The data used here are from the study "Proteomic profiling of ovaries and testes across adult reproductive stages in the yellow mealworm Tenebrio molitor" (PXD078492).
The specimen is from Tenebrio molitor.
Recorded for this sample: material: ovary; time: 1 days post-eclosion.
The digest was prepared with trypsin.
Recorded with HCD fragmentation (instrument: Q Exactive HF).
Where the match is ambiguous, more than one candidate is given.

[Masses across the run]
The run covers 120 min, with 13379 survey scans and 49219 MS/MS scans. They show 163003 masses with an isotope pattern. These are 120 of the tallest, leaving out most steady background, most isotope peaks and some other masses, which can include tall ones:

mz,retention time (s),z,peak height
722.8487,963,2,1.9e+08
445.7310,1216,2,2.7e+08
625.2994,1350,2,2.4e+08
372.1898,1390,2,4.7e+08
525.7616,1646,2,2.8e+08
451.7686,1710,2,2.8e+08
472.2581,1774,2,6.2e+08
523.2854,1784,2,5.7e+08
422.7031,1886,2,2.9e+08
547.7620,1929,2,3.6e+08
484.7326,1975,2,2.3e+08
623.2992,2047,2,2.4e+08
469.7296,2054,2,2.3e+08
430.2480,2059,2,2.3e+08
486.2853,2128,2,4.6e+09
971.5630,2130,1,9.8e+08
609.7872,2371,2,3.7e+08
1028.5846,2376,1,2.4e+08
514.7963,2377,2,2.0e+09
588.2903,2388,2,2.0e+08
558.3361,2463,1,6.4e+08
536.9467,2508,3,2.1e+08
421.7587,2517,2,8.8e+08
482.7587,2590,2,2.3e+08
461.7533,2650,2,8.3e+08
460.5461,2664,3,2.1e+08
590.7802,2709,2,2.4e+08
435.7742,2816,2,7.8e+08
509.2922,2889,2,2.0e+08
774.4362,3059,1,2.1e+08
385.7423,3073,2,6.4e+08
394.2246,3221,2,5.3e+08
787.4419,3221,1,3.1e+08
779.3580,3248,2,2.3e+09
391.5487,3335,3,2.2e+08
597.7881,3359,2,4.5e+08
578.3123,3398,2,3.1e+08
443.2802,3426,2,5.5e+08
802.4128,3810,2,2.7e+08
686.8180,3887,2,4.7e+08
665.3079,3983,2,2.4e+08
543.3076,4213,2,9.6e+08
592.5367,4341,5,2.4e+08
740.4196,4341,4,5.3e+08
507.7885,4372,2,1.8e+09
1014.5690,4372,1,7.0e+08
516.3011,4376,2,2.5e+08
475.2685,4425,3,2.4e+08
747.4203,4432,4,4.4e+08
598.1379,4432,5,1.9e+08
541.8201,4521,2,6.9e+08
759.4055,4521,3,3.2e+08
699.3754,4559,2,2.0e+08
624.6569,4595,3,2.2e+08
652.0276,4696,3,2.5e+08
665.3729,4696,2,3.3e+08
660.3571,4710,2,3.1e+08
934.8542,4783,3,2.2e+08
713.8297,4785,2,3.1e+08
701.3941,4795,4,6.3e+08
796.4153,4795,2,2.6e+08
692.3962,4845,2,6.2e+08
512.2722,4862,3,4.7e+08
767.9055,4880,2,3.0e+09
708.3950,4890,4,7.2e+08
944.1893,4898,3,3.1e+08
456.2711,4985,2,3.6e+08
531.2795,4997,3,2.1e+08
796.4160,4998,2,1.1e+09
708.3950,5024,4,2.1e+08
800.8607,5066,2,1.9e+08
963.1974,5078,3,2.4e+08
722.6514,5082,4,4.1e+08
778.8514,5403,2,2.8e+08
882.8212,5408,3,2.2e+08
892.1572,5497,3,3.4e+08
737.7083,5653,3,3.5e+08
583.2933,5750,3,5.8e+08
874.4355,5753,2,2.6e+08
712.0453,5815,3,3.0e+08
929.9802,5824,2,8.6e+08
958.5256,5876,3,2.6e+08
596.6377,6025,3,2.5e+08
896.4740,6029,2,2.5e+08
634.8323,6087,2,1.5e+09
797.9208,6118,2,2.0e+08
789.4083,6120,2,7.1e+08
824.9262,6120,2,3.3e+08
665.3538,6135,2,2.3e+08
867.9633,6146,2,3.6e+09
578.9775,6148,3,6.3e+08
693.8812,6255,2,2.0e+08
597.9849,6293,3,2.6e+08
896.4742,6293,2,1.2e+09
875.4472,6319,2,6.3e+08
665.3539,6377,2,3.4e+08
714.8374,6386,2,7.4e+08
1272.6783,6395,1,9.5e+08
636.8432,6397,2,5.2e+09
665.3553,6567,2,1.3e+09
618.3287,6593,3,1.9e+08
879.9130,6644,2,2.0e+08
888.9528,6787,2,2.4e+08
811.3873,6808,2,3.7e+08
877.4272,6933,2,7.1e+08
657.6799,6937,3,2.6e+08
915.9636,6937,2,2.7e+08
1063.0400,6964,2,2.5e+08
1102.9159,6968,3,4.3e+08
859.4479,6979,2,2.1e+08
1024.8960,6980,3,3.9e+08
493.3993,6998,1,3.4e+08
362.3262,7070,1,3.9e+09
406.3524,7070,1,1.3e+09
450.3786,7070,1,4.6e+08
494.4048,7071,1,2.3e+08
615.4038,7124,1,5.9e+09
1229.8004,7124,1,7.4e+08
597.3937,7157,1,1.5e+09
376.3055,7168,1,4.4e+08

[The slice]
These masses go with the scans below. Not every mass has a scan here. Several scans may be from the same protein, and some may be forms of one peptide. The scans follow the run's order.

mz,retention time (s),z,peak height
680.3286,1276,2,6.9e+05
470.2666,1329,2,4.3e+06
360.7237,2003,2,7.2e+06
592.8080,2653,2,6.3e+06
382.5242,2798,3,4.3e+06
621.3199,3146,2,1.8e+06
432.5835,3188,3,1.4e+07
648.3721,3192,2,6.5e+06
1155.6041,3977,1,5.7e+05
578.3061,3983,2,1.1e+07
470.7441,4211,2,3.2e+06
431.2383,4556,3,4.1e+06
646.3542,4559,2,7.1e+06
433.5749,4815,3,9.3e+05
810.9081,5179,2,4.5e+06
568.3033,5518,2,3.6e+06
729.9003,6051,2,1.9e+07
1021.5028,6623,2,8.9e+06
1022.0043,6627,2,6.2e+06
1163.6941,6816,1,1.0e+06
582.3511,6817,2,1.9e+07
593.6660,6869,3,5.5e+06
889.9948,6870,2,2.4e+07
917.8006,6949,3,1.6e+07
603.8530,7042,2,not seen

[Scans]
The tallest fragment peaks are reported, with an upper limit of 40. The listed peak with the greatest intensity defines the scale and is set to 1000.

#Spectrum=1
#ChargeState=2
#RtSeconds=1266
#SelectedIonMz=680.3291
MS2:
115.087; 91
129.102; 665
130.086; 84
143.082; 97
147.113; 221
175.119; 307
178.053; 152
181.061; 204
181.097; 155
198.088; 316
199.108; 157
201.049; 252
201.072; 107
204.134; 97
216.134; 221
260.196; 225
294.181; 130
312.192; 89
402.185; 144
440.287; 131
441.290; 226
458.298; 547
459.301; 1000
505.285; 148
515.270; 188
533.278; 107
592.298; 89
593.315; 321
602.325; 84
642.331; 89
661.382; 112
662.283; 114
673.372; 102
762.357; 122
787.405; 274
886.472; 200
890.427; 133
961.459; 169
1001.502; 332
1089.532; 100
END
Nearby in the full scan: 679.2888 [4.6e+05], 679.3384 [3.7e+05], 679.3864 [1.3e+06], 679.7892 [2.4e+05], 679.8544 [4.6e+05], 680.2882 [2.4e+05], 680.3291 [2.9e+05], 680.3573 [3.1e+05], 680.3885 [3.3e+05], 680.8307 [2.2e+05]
Hits:
* AAQQAQSIEEER - high, 90%
Protein: Talin-2 (GEV33_010389, A0A8J6HE31)
Identified fragments:
- 115.09: a2
- 143.08: b2
- 175.12: y1
- 762.36: y6
- 890.43: y7
- 961.46: y8
- 1089.53: y9
Likely also present: AASKDVNAAINER [z=2] - y5 602.33, y7 787.41, y8 886.47, y9 1001.50

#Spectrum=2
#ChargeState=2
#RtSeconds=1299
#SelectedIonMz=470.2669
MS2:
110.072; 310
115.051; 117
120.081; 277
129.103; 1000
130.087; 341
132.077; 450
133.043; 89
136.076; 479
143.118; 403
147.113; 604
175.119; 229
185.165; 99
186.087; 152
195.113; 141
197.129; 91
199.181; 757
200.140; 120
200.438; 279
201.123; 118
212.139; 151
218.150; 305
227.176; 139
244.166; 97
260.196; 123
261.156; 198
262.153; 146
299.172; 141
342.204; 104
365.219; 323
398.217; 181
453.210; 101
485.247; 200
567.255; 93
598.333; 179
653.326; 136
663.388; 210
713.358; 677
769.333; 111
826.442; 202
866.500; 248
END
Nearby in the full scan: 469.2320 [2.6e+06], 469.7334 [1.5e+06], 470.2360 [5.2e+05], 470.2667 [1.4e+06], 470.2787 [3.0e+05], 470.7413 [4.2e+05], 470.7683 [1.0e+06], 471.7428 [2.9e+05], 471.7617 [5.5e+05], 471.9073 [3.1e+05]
Hits:
* LLDLSHNK - very high, 99%
Protein: Uncharacterized protein (GEV33_005291, A0A8J6HN71)
Identified fragments:
- 110.07: immonium H
- 129.10: y1-18
- 130.09: y1-17
- 147.11: y1
- 199.18: a2
- 227.18: b2
- 261.16: y2
- 342.20: b3
- 398.22: y3
- 453.21: DLSH internal
- 485.25: y4
- 598.33: y5
- 713.36: y6
- 826.44: y7

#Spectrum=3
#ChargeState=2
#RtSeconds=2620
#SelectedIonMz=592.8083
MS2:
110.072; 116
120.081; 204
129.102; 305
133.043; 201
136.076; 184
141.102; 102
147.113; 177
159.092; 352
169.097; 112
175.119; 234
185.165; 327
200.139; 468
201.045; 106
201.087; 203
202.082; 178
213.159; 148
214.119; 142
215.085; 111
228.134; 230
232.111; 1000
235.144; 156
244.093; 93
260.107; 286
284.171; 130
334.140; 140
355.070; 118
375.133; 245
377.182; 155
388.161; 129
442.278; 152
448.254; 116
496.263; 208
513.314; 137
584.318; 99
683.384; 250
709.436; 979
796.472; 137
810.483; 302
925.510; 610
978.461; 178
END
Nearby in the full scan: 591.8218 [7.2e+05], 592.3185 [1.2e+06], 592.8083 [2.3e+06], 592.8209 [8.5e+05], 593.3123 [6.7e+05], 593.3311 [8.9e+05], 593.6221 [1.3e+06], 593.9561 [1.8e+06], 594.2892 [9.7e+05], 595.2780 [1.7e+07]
Hits:
* C(cam)VDTPVAPVAR - very high, 99%
Protein: Uncharacterized protein (GEV33_005291, A0A8J6HN71)
Identified fragments:
- 133.04: a1
- 141.10: AP-28 internal
- 169.10: AP internal
- 175.12: y1
- 232.11: a2
- 260.11: b2
- 375.13: b3
- 442.28: y4
- 513.31: y5
- 709.44: y7
- 810.48: y8
- 925.51: y9

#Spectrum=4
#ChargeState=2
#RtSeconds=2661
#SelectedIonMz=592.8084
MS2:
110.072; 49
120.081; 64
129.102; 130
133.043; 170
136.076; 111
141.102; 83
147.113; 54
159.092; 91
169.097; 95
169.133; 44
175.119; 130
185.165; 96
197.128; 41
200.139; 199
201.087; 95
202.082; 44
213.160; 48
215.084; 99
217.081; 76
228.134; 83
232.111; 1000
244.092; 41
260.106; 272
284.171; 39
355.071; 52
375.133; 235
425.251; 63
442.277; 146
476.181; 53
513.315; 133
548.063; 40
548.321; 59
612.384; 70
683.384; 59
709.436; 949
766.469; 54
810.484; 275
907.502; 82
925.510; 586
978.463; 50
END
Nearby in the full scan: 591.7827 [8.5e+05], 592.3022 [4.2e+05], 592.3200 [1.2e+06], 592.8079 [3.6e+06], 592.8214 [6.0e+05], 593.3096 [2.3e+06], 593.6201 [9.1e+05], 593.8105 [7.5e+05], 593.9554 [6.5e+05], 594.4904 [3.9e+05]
The same precursor as scan 3. Shared peaks include that scan's b2, b3, y1, y4, y5, y7, y8 and y9.
Hits:
* C(cam)VDTPVAPVAR - very high, 99%
Protein: Uncharacterized protein (GEV33_005291, A0A8J6HN71)
Identified fragments:
- 133.04: a1
- 141.10: AP-28 internal
- 169.10: AP internal
- 169.13: PV-28 internal
- 175.12: y1
- 197.13: PV internal
- 217.08: DT internal
- 232.11: a2
- 260.11: b2
- 375.13: b3
- 425.25: y4-17
- 442.28: y4
- 476.18: b4
- 513.32: y5
- 612.38: y6
- 709.44: y7
- 810.48: y8
- 907.50: y9-18
- 925.51: y9

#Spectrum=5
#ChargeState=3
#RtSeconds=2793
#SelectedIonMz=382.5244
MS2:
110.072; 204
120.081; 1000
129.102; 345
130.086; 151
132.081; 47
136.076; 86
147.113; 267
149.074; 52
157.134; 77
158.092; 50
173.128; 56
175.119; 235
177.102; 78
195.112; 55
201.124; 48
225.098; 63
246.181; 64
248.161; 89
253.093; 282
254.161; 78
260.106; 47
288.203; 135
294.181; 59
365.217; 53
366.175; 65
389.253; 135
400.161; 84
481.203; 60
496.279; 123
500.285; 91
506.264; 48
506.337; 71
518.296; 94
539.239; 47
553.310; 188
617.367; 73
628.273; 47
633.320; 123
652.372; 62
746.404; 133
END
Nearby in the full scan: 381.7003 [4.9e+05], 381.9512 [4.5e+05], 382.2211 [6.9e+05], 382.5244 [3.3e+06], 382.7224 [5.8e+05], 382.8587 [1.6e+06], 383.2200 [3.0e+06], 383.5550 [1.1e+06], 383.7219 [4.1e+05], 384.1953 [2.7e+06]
Hits:
* FDHLDETLR - very high, 99%
Protein: Uncharacterized protein (GEV33_005291, A0A8J6HN71)
Identified fragments:
- 110.07: immonium H
- 120.08: immonium F
- 158.09: y1-17
- 175.12: y1
- 225.10: DH-28 internal
- 253.09: DH internal
- 288.20: y2
- 366.18: DHL internal
- 389.25: y3
- 400.16: b3
- 481.20: DHLD internal
- 500.29: y4-18
- 518.30: y4
- 628.27: b5
- 633.32: y5
- 746.40: y6

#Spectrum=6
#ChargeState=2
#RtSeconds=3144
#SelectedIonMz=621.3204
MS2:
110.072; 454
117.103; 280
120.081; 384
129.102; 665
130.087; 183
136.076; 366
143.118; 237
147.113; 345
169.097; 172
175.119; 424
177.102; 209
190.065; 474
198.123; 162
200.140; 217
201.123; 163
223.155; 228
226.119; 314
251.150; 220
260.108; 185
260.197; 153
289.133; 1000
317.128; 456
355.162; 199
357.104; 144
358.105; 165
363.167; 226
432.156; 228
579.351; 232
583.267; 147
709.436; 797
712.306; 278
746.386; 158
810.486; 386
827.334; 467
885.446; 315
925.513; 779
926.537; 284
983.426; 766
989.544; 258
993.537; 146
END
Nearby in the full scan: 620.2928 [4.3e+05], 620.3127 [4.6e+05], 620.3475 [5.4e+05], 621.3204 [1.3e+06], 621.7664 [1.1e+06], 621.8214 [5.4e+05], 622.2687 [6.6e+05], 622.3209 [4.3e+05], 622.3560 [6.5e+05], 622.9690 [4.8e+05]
Hits:
* (cam)-C(cam)VDTPVAPVAR - very low, 35%
* none of these - moderate, 65%
Protein: Uncharacterized protein (GEV33_005291, A0A8J6HN71), if the peptide is right
Identified fragments:
- 175.12: y1
- 190.07: a1
- 289.13: a2
- 317.13: b2
- 432.16: b3
- 709.44: y7
- 810.49: y8
- 925.51: y9

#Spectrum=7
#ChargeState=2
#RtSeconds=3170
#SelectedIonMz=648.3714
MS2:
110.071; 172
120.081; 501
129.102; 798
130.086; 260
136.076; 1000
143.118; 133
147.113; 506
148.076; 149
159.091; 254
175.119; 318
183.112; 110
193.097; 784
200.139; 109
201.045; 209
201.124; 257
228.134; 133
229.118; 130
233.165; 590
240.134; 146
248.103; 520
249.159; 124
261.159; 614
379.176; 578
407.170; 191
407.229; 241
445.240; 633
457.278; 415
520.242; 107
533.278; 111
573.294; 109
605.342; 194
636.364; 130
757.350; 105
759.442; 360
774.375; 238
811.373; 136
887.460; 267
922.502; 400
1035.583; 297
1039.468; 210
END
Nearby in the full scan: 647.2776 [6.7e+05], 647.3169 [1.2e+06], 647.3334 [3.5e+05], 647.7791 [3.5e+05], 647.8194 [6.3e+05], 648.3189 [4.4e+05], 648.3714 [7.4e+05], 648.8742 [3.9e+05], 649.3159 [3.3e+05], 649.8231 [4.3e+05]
Hits:
* FLLYSSKPGGVK - high, 90%
Protein: Uncharacterized protein (GEV33_005291, A0A8J6HN71)
Identified fragments:
- 120.08: immonium F
- 129.10: y1-18
- 130.09: y1-17
- 136.08: immonium Y
- 147.11: y1
- 233.17: a2
- 261.16: b2
- 457.28: y5
- 759.44: y8
- 922.50: y9
- 1035.58: y10

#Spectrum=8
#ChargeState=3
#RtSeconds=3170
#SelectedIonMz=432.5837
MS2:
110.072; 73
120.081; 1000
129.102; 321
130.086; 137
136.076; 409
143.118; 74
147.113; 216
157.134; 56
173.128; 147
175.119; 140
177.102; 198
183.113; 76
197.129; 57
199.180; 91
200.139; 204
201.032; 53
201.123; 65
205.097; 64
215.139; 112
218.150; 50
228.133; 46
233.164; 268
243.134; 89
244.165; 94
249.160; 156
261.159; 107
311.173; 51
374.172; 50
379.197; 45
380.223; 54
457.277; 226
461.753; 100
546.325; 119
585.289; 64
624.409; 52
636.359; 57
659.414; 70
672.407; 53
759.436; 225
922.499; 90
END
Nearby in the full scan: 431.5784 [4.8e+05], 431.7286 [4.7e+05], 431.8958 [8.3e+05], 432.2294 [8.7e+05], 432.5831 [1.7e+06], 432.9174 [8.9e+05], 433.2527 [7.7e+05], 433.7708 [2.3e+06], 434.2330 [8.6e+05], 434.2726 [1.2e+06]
The same neutral mass as scan 7, in a different charge state and at about the same time. The peaks in common include that scan's b2, y1, y5, y8 and y9.
Hits:
* FLLYSSKPGGVK - very high, 99%
Protein: Uncharacterized protein (GEV33_005291, A0A8J6HN71)
Identified fragments:
- 120.08: immonium F
- 129.10: y1-18
- 130.09: y1-17
- 136.08: immonium Y
- 147.11: y1
- 233.16: a2
- 261.16: b2
- 311.17: PGGV internal
- 380.22: y8^2
- 457.28: y5
- 461.75: y9^2
- 672.41: y7
- 759.44: y8
- 922.50: y9

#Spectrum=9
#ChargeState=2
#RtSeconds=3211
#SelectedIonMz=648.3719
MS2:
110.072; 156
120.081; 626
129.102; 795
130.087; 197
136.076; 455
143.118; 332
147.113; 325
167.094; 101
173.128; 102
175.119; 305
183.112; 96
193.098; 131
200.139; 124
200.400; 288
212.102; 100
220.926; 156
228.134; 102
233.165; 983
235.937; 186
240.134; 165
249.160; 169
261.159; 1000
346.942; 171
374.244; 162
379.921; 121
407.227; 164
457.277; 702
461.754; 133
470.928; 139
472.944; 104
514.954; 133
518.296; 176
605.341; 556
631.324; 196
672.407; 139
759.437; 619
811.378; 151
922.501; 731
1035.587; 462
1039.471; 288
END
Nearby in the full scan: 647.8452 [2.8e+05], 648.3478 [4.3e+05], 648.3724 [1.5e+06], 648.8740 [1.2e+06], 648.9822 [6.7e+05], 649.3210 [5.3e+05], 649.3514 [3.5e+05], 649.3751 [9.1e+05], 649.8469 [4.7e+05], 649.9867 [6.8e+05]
The same neutral mass as scan 8, at another charge. Recurring here: scan 8's b2, y1, y5, y7, y8, y9 and y9^2.
Hits:
* FLLYSSKPGGVK - very high, 99%
Protein: Uncharacterized protein (GEV33_005291, A0A8J6HN71)
Identified fragments:
- 120.08: immonium F
- 129.10: y1-18
- 130.09: y1-17
- 136.08: immonium Y
- 147.11: y1
- 212.10: PGG internal
- 233.17: a2
- 261.16: b2
- 374.24: b3
- 457.28: y5
- 461.75: y9^2
- 518.30: y10^2
- 672.41: y7
- 759.44: y8
- 922.50: y9
- 1035.59: y10

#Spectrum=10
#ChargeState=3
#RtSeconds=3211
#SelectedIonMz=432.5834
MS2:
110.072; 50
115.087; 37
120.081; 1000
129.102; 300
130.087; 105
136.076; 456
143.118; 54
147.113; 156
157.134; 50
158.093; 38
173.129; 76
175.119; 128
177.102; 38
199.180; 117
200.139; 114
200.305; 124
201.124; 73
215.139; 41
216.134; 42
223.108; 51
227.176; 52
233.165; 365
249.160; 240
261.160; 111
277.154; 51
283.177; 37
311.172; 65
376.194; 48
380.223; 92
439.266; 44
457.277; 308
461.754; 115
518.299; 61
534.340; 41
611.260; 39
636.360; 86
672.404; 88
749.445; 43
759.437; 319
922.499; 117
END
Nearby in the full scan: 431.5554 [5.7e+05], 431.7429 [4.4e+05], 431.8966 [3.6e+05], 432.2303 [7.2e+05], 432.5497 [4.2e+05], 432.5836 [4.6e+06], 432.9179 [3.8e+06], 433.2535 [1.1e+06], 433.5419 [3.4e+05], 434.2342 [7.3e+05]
Same neutral mass as scan 7, in a different charge state. The peaks in common include scan 7's b2, y1, y5, y8 and y9.
Hits:
* FLLYSSKPGGVK - very high, 99%
Protein: Uncharacterized protein (GEV33_005291, A0A8J6HN71)
Identified fragments:
- 120.08: immonium F
- 129.10: y1-18
- 130.09: y1-17
- 136.08: immonium Y
- 147.11: y1
- 199.18: LL-28 internal
- 216.13: SK internal
- 227.18: LL internal
- 233.17: a2
- 249.16: LY-28 internal
- 261.16: b2
- 277.15: LY internal
- 283.18: KPG internal
- 311.17: PGGV internal
- 380.22: y8^2
- 457.28: y5
- 461.75: y9^2
- 518.30: y10^2
- 672.40: y7
- 759.44: y8
- 922.50: y9

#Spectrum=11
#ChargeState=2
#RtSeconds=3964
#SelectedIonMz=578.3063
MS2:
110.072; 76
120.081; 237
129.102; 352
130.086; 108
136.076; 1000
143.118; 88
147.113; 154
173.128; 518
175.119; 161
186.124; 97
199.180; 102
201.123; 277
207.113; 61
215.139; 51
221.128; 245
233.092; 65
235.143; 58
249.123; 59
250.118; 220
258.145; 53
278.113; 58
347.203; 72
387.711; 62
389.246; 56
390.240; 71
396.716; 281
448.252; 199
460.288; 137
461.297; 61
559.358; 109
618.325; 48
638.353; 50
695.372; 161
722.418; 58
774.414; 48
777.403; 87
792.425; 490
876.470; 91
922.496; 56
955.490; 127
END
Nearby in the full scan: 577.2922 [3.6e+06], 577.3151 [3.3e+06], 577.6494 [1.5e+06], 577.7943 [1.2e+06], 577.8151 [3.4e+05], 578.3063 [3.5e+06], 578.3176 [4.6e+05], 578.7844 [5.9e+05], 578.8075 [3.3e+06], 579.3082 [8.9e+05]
Hits:
* SIYPGTFSGVK - very high, 99%
Protein: Uncharacterized protein (GEV33_005291, A0A8J6HN71)
Identified fragments:
- 120.08: immonium F
- 129.10: y1-18
- 130.09: y1-17
- 136.08: immonium Y
- 147.11: y1
- 173.13: a2
- 201.12: b2
- 221.13: TF-28 internal
- 249.12: TF internal
- 387.71: y8-18^2
- 396.72: y8^2
- 638.35: y6
- 695.37: y7
- 774.41: y8-18
- 792.43: y8
- 955.49: y9

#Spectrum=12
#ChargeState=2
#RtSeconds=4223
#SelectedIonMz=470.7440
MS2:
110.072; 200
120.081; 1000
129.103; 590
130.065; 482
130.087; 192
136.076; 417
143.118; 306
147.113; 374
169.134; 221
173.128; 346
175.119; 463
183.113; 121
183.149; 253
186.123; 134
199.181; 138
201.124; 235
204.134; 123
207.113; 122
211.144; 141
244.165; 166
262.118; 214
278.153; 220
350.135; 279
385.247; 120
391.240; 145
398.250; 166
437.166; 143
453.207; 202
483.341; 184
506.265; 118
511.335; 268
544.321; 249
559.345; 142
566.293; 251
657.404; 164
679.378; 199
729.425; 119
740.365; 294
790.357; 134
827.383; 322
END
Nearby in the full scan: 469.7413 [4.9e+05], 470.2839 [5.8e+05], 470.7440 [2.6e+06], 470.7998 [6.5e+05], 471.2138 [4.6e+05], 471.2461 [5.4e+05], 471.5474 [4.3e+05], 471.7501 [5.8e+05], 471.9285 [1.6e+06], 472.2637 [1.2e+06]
Hits:
* LSSFDLMK - very high, 99%
Protein: Uncharacterized protein (GEV33_005291, A0A8J6HN71)
Identified fragments:
- 120.08: immonium F
- 129.10: y1-18
- 130.09: y1-17
- 147.11: y1
- 173.13: a2
- 183.11: b2-18
- 201.12: b2
- 278.15: y2
- 350.14: SFD internal
- 391.24: y3
- 437.17: SSFD internal
- 506.27: y4
- 740.37: y6

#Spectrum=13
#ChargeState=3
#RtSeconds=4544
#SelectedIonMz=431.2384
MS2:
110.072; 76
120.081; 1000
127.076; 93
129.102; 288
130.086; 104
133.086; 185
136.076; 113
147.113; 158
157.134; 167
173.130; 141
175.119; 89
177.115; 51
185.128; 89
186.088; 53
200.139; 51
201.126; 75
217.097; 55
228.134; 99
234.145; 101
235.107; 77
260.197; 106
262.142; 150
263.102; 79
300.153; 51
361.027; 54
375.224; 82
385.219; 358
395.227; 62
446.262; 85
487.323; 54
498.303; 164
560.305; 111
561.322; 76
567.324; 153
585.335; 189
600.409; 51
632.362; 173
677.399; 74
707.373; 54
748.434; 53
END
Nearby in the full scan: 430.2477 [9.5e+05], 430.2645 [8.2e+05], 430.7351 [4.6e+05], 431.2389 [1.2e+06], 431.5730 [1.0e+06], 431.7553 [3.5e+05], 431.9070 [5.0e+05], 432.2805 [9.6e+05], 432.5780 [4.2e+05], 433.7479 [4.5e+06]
Hits:
* RLDLSFNAIDK - very high, 99%
Protein: Uncharacterized protein (GEV33_005291, A0A8J6HN71)
Identified fragments:
- 120.08: immonium F
- 129.10: y1-18
- 130.09: y1-17
- 147.11: y1
- 157.13: AI-28 internal
- 185.13: AI internal
- 186.09: NA internal
- 217.10: SF-18 internal
- 235.11: SF internal
- 262.14: y2
- 300.15: AID internal
- 375.22: y3
- 385.22: b3
- 446.26: y4
- 498.30: b4
- 560.31: y5
- 567.32: b5-18
- 585.34: b5
- 707.37: y6

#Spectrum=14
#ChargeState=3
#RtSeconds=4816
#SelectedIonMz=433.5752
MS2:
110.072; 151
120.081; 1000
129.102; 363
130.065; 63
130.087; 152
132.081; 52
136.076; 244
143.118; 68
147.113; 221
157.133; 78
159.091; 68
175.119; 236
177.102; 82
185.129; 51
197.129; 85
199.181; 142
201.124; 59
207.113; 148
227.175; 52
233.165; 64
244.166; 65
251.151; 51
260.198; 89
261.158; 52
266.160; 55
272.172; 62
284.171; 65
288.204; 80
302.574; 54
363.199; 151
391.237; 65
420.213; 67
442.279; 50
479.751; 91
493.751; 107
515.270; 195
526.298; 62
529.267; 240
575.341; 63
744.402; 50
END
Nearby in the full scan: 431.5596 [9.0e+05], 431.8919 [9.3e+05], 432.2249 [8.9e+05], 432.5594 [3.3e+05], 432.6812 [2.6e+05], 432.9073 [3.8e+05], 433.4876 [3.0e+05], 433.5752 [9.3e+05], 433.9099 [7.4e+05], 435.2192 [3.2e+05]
Hits:
* QLALEAFEIHK - high, 85%
* none of these - very low, 15%
Protein: ADP-ribosylhydrolase ARH3 (GEV33_000891, A0A8J6LH81)
Identified fragments:
- 110.07: immonium H
- 120.08: immonium F
- 129.10: y1-18
- 130.09: y1-17
- 147.11: y1
- 266.16: y2-18
- 284.17: y2
- 526.30: y4
- 744.40: y6

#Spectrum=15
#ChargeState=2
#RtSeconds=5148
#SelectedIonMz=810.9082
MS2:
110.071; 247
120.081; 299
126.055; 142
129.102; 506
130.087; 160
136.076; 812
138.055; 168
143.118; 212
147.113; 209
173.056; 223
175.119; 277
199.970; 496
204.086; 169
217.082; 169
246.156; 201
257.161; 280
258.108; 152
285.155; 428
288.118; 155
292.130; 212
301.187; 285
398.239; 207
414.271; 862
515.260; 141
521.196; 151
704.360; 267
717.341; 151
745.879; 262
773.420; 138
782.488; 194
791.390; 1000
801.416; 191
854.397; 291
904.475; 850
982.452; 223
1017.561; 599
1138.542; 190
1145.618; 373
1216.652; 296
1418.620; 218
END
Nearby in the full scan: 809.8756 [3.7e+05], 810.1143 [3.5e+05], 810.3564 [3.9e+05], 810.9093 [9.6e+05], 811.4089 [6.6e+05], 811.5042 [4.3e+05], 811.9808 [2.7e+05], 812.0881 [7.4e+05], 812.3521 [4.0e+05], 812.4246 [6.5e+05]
Hits:
* STSEAQLISSELEAR - very high, 99%
Protein: Uncharacterized protein (GEV33_005291, A0A8J6HN71)
Identified fragments:
- 175.12: y1
- 246.16: y2
- 258.11: b3-18
- 288.12: SEA internal
- 704.36: y6
- 717.34: b7
- 791.39: y7
- 904.48: y8
- 1017.56: y9
- 1145.62: y10
- 1216.65: y11

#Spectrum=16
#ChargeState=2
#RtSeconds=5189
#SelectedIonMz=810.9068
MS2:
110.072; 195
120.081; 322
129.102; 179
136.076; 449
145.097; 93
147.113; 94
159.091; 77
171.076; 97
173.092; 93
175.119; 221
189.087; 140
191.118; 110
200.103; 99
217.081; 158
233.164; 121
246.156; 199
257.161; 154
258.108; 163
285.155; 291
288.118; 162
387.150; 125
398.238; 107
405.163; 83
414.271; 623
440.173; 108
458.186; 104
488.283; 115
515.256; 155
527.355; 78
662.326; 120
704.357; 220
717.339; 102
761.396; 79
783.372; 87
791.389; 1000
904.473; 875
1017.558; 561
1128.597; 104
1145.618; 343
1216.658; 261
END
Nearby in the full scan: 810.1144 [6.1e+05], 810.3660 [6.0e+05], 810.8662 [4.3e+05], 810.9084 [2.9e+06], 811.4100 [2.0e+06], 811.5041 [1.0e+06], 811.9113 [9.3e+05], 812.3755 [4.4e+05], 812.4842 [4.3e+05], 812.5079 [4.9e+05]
The same precursor as scan 15. Shared peaks include scan 15's y1, y2, y6, y7, y8, y9, y10 and y11.
Hits:
* STSEAQLISSELEAR - very high, 99%
Protein: Uncharacterized protein (GEV33_005291, A0A8J6HN71)
Identified fragments:
- 171.08: b2-18
- 175.12: y1
- 189.09: b2
- 200.10: AQ internal
- 217.08: SE internal
- 246.16: y2
- 258.11: b3-18
- 288.12: SEA internal
- 387.15: b4-18
- 405.16: b4
- 458.19: b5-18
- 488.28: y4
- 704.36: y6
- 717.34: b7
- 791.39: y7
- 904.47: y8
- 1017.56: y9
- 1128.60: y10-17
- 1145.62: y10
- 1216.66: y11

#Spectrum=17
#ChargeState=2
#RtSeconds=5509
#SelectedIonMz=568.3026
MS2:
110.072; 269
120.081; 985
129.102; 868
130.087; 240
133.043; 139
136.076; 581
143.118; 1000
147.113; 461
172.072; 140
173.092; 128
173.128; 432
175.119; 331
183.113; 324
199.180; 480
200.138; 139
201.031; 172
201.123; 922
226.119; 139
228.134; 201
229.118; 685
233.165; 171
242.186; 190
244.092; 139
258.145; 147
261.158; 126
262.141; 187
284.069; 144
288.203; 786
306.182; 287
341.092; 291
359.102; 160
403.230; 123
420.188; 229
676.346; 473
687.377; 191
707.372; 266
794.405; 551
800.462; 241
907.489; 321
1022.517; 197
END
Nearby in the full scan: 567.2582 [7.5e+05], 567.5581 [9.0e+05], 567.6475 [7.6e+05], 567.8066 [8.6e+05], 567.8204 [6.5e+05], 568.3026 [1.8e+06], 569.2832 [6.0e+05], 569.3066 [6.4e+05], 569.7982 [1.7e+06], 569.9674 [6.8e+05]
Relative to scan 13, the neutral mass is about 156.10 Da lighter. The peaks in common include scan 13's y1, y2 and y6. Moved by the same mass: scan 13's b3 to 229.12 (b2 here).
Hits:
* LDLSFNAIDK - very high, 99%
Protein: Uncharacterized protein (GEV33_005291, A0A8J6HN71)
Identified fragments:
- 120.08: immonium F
- 129.10: y1-18
- 130.09: y1-17
- 147.11: y1
- 201.12: a2
- 229.12: b2
- 262.14: y2
- 420.19: SFNA internal
- 707.37: y6
- 794.41: y7
- 907.49: y8
- 1022.52: y9

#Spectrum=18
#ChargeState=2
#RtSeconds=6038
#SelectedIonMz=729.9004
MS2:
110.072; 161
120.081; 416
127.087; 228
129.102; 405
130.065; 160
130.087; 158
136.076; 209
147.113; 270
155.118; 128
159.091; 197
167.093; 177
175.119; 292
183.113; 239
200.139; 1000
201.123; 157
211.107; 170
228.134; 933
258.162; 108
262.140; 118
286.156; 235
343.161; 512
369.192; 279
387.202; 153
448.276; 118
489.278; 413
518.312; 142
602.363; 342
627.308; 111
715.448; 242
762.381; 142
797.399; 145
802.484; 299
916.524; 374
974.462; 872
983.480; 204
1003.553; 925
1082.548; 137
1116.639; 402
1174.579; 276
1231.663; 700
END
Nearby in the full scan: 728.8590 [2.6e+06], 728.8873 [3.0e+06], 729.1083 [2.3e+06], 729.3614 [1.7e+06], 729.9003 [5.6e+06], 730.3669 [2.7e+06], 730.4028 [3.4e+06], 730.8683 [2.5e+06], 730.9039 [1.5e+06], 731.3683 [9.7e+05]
Hits:
* NLDLSNSLISNIR - very high, 99%
Protein: Uncharacterized protein (GEV33_005291, A0A8J6HN71)
Identified fragments:
- 175.12: y1
- 183.11: LS-18 internal
- 200.14: a2
- 201.12: LS internal
- 211.11: b2-17
- 228.13: b2
- 343.16: b3
- 489.28: y4
- 602.36: y5
- 715.45: y6
- 802.48: y7
- 916.52: y8
- 1003.55: y9
- 1116.64: y10
- 1231.66: y11

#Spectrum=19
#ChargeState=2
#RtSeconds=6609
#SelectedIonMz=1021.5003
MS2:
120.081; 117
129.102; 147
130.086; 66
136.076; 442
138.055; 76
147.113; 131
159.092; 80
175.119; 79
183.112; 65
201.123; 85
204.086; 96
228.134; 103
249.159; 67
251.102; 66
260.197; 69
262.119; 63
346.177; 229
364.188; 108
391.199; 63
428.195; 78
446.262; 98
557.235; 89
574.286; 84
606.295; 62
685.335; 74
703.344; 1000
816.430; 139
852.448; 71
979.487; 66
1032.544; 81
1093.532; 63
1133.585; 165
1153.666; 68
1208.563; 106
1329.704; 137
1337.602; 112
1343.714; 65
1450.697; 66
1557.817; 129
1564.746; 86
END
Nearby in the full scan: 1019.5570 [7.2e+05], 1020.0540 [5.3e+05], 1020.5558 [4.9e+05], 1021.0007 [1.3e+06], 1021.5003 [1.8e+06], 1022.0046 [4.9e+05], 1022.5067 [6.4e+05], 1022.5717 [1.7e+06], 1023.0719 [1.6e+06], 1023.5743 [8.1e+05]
Hits:
* ISYLNLEDNYLPC(cam)GLEK isolated at M+1 - very high, 98%
Protein: Uncharacterized protein (GEV33_005291, A0A8J6HN71)
Identified fragments:
- 129.10: y1-18
- 130.09: y1-17
- 136.08: immonium Y
- 147.11: y1
- 183.11: b2-18
- 201.12: b2
- 228.13: LN internal
- 251.10: SY internal
- 346.18: b3-18
- 364.19: b3
- 391.20: YLN internal
- 428.20: LPC(cam)G internal
- 446.26: y4
- 557.24: PC(cam)GLE internal
- 574.29: b5-17
- 606.30: y5
- 685.34: y6-18
- 703.34: y6
- 816.43: y7
- 979.49: y8
- 1093.53: y9
- 1208.56: y10
- 1337.60: y11
- 1450.70: y12
- 1564.75: y13

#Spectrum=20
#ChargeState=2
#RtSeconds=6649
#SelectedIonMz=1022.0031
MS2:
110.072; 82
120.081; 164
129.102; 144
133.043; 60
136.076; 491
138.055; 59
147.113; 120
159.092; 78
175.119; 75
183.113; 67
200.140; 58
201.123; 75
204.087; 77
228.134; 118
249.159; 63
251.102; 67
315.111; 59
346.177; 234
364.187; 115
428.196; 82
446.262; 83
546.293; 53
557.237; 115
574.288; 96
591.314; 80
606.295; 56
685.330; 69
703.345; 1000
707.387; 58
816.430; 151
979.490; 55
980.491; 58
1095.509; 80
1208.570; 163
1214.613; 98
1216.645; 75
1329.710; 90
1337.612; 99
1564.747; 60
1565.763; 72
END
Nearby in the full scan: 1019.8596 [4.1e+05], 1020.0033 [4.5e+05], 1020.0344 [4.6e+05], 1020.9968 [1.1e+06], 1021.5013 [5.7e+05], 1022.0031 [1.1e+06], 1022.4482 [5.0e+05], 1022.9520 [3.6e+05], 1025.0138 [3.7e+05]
Hits:
* ISYLNLEDNYLPC(cam)GLEK isolated at M+2 - very high, 99%
Protein: Uncharacterized protein (GEV33_005291, A0A8J6HN71)
Identified fragments:
- 129.10: y1-18
- 133.04: immonium C(cam)
- 136.08: immonium Y
- 147.11: y1
- 183.11: b2-18
- 200.14: LN-28 internal
- 201.12: b2
- 228.13: LN internal
- 251.10: SY internal
- 315.11: PC(cam)G internal
- 346.18: b3-18
- 364.19: b3
- 428.20: LPC(cam)G internal
- 446.26: y4
- 557.24: PC(cam)GLE internal
- 574.29: b5-17
- 591.31: b5
- 606.30: y5
- 685.33: y6-18
- 703.35: y6
- 816.43: y7
- 979.49: y8
- 980.49: y8 iso1
- 1208.57: y10
- 1337.61: y11
- 1564.75: y13
- 1565.76: y13 iso1

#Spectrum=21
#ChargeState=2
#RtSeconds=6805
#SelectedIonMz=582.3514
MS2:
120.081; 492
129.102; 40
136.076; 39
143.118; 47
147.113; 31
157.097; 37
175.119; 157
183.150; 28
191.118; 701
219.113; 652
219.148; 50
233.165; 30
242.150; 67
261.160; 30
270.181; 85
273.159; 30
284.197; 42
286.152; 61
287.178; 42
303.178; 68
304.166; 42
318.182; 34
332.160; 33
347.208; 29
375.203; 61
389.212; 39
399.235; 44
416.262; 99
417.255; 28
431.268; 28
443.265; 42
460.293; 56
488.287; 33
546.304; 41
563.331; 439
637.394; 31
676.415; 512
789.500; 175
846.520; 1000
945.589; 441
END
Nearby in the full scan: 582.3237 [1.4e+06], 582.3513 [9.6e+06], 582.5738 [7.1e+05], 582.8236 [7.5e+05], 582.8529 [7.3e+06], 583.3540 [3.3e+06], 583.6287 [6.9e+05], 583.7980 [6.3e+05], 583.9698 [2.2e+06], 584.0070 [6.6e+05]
Hits:
* AFVGLIFLQR - very high, 99%
Protein: Uncharacterized protein (GEV33_005291, A0A8J6HN71)
Identified fragments:
- 120.08: immonium F
- 129.10: VG-28 internal
- 157.10: VG internal
- 175.12: y1
- 191.12: a2
- 219.11: b2
- 233.17: IF-28 internal
- 242.15: LQ internal
- 261.16: IF internal
- 270.18: VGL internal
- 284.20: GLI internal
- 286.15: y2-17
- 303.18: y2
- 304.17: FVG internal
- 318.18: b3
- 347.21: a4
- 375.20: b4
- 399.24: y3-17
- 416.26: y3
- 431.27: GLIF internal
- 460.29: a5
- 488.29: b5
- 546.30: y4-17
- 563.33: y4
- 676.42: y5
- 789.50: y6
- 846.52: y7
- 945.59: y8

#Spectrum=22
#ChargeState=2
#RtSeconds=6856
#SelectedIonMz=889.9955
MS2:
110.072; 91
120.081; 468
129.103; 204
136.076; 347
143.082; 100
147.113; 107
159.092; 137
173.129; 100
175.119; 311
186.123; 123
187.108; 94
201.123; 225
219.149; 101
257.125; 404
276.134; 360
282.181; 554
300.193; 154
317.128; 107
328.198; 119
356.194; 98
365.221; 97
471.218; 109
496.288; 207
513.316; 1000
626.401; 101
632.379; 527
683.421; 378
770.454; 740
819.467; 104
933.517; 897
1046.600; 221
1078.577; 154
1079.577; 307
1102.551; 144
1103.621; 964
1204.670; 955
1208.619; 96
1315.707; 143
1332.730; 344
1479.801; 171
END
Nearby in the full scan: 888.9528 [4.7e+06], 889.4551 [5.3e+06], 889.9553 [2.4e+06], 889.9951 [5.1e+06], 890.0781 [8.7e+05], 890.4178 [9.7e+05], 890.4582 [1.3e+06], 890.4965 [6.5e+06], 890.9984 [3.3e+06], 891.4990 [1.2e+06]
Hits:
* LSVFQTGLYSGLPQLR - very high, 99%
Protein: Uncharacterized protein (GEV33_005291, A0A8J6HN71)
Identified fragments:
- 120.08: immonium F
- 136.08: immonium Y
- 173.13: a2
- 175.12: y1
- 187.11: SV internal
- 201.12: b2
- 276.13: FQ internal
- 282.18: b3-18
- 300.19: b3
- 496.29: y4-17
- 513.32: y4
- 626.40: y5
- 683.42: y6
- 770.45: y7
- 933.52: y8
- 1046.60: y9
- 1103.62: y10
- 1204.67: y11
- 1315.71: y12-17
- 1332.73: y12
- 1479.80: y13

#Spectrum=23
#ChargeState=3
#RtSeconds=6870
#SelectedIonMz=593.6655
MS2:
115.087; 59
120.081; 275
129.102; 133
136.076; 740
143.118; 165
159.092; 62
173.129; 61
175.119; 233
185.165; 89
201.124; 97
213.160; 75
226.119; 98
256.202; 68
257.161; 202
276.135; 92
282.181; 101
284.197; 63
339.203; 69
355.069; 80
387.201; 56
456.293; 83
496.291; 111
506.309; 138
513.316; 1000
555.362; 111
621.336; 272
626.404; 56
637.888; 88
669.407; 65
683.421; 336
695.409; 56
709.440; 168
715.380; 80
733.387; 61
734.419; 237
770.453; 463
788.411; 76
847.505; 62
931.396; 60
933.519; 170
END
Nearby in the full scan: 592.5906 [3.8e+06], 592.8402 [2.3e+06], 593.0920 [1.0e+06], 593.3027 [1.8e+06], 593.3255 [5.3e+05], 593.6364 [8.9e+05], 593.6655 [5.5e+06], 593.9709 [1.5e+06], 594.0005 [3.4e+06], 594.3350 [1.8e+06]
The same neutral mass as scan 22, in a different charge state and at about the same time. The peaks in common include scan 22's b2, y1, y4, y5, y6, y7 and y8.
Hits:
* LSVFQTGLYSGLPQLR - very high, 99%
Protein: Uncharacterized protein (GEV33_005291, A0A8J6HN71)
Identified fragments:
- 120.08: immonium F
- 136.08: immonium Y
- 173.13: a2
- 175.12: y1
- 201.12: b2
- 226.12: PQ internal
- 257.16: y4^2
- 276.14: FQ internal
- 282.18: b3-18
- 339.20: LPQ internal
- 496.29: y4-17
- 513.32: y4
- 626.40: y5
- 683.42: y6
- 715.38: b7-18
- 733.39: b7
- 770.45: y7
- 933.52: y8

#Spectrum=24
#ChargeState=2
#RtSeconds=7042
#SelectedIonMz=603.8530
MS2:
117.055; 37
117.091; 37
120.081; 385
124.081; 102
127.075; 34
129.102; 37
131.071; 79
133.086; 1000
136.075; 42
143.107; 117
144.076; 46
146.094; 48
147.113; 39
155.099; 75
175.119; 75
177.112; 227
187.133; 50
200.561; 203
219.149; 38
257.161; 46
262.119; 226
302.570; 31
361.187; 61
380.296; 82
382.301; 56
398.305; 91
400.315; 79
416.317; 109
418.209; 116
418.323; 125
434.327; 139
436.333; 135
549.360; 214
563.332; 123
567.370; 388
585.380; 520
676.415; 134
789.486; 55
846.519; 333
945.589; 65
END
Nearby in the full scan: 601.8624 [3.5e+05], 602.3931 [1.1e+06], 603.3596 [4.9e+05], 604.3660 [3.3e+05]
Compared with scan 21, the neutral mass is about 43.00 Da heavier. Recurring here: scan 21's y1, y4, y5, y7 and y8. Shifted by that mass: scan 21's b2 to 262.12, b3 to 361.19, b4 to 418.21.
Hits:
* (carb)-AFVGLIFLQR - high, 85%
* none of these - very low, 15%
Protein: Uncharacterized protein (GEV33_005291, A0A8J6HN71)
Identified fragments:
- 120.08: immonium F
- 175.12: y1
- 262.12: b2
- 361.19: b3
- 418.21: b4
- 563.33: y4
- 676.42: y5
- 846.52: y7
- 945.59: y8

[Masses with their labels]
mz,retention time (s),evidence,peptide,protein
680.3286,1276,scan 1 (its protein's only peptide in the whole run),AAQQAQSIEEER,Talin-2 (A0A8J6HE31) (rests on one peptide)
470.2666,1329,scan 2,LLDLSHNK,Uncharacterized protein (A0A8J6HN71)
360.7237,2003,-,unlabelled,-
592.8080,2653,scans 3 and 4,C(cam)VDTPVAPVAR,Uncharacterized protein (A0A8J6HN71)
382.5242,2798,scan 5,FDHLDETLR,Uncharacterized protein (A0A8J6HN71)
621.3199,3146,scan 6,(cam)-C(cam)VDTPVAPVAR (only a guess),"Uncharacterized protein (A0A8J6HN71), if the peptide is right"
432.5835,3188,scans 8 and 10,FLLYSSKPGGVK,Uncharacterized protein (A0A8J6HN71)
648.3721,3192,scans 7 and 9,FLLYSSKPGGVK,Uncharacterized protein (A0A8J6HN71)
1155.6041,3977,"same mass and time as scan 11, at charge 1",SIYPGTFSGVK,Uncharacterized protein (A0A8J6HN71)
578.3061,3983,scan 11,SIYPGTFSGVK,Uncharacterized protein (A0A8J6HN71)
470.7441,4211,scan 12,LSSFDLMK,Uncharacterized protein (A0A8J6HN71)
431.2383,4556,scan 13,RLDLSFNAIDK,Uncharacterized protein (A0A8J6HN71)
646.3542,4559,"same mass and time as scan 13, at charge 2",RLDLSFNAIDK,Uncharacterized protein (A0A8J6HN71)
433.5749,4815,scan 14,QLALEAFEIHK,ADP-ribosylhydrolase ARH3 (A0A8J6LH81)
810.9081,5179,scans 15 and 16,STSEAQLISSELEAR,Uncharacterized protein (A0A8J6HN71)
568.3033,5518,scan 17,LDLSFNAIDK,Uncharacterized protein (A0A8J6HN71)
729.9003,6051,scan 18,NLDLSNSLISNIR,Uncharacterized protein (A0A8J6HN71)
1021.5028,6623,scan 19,ISYLNLEDNYLPC(cam)GLEK isolated at M+1,Uncharacterized protein (A0A8J6HN71)
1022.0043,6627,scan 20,ISYLNLEDNYLPC(cam)GLEK isolated at M+2,Uncharacterized protein (A0A8J6HN71)
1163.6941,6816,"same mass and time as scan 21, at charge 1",AFVGLIFLQR,Uncharacterized protein (A0A8J6HN71)
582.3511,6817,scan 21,AFVGLIFLQR,Uncharacterized protein (A0A8J6HN71)
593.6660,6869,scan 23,LSVFQTGLYSGLPQLR,Uncharacterized protein (A0A8J6HN71)
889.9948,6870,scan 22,LSVFQTGLYSGLPQLR,Uncharacterized protein (A0A8J6HN71)
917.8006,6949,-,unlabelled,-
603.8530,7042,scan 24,(carb)-AFVGLIFLQR,Uncharacterized protein (A0A8J6HN71)

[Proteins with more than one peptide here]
- Scans 2, 3, 4, 5, 7, 8, 9, 10, 11, 12, 13, 15, 16, 17, 18, 19, 20, 21, 22, 23 and 24: 13 peptides of Uncharacterized protein (GEV33_005291, A0A8J6HN71). These scans cover residues 93-100, 128-136, 159-171, 174-183, 193-203, 278-285, 326-336, 382-397, 445-461, 474-496 and 552-566 of its 573 residues. Scan 6 may belong here too.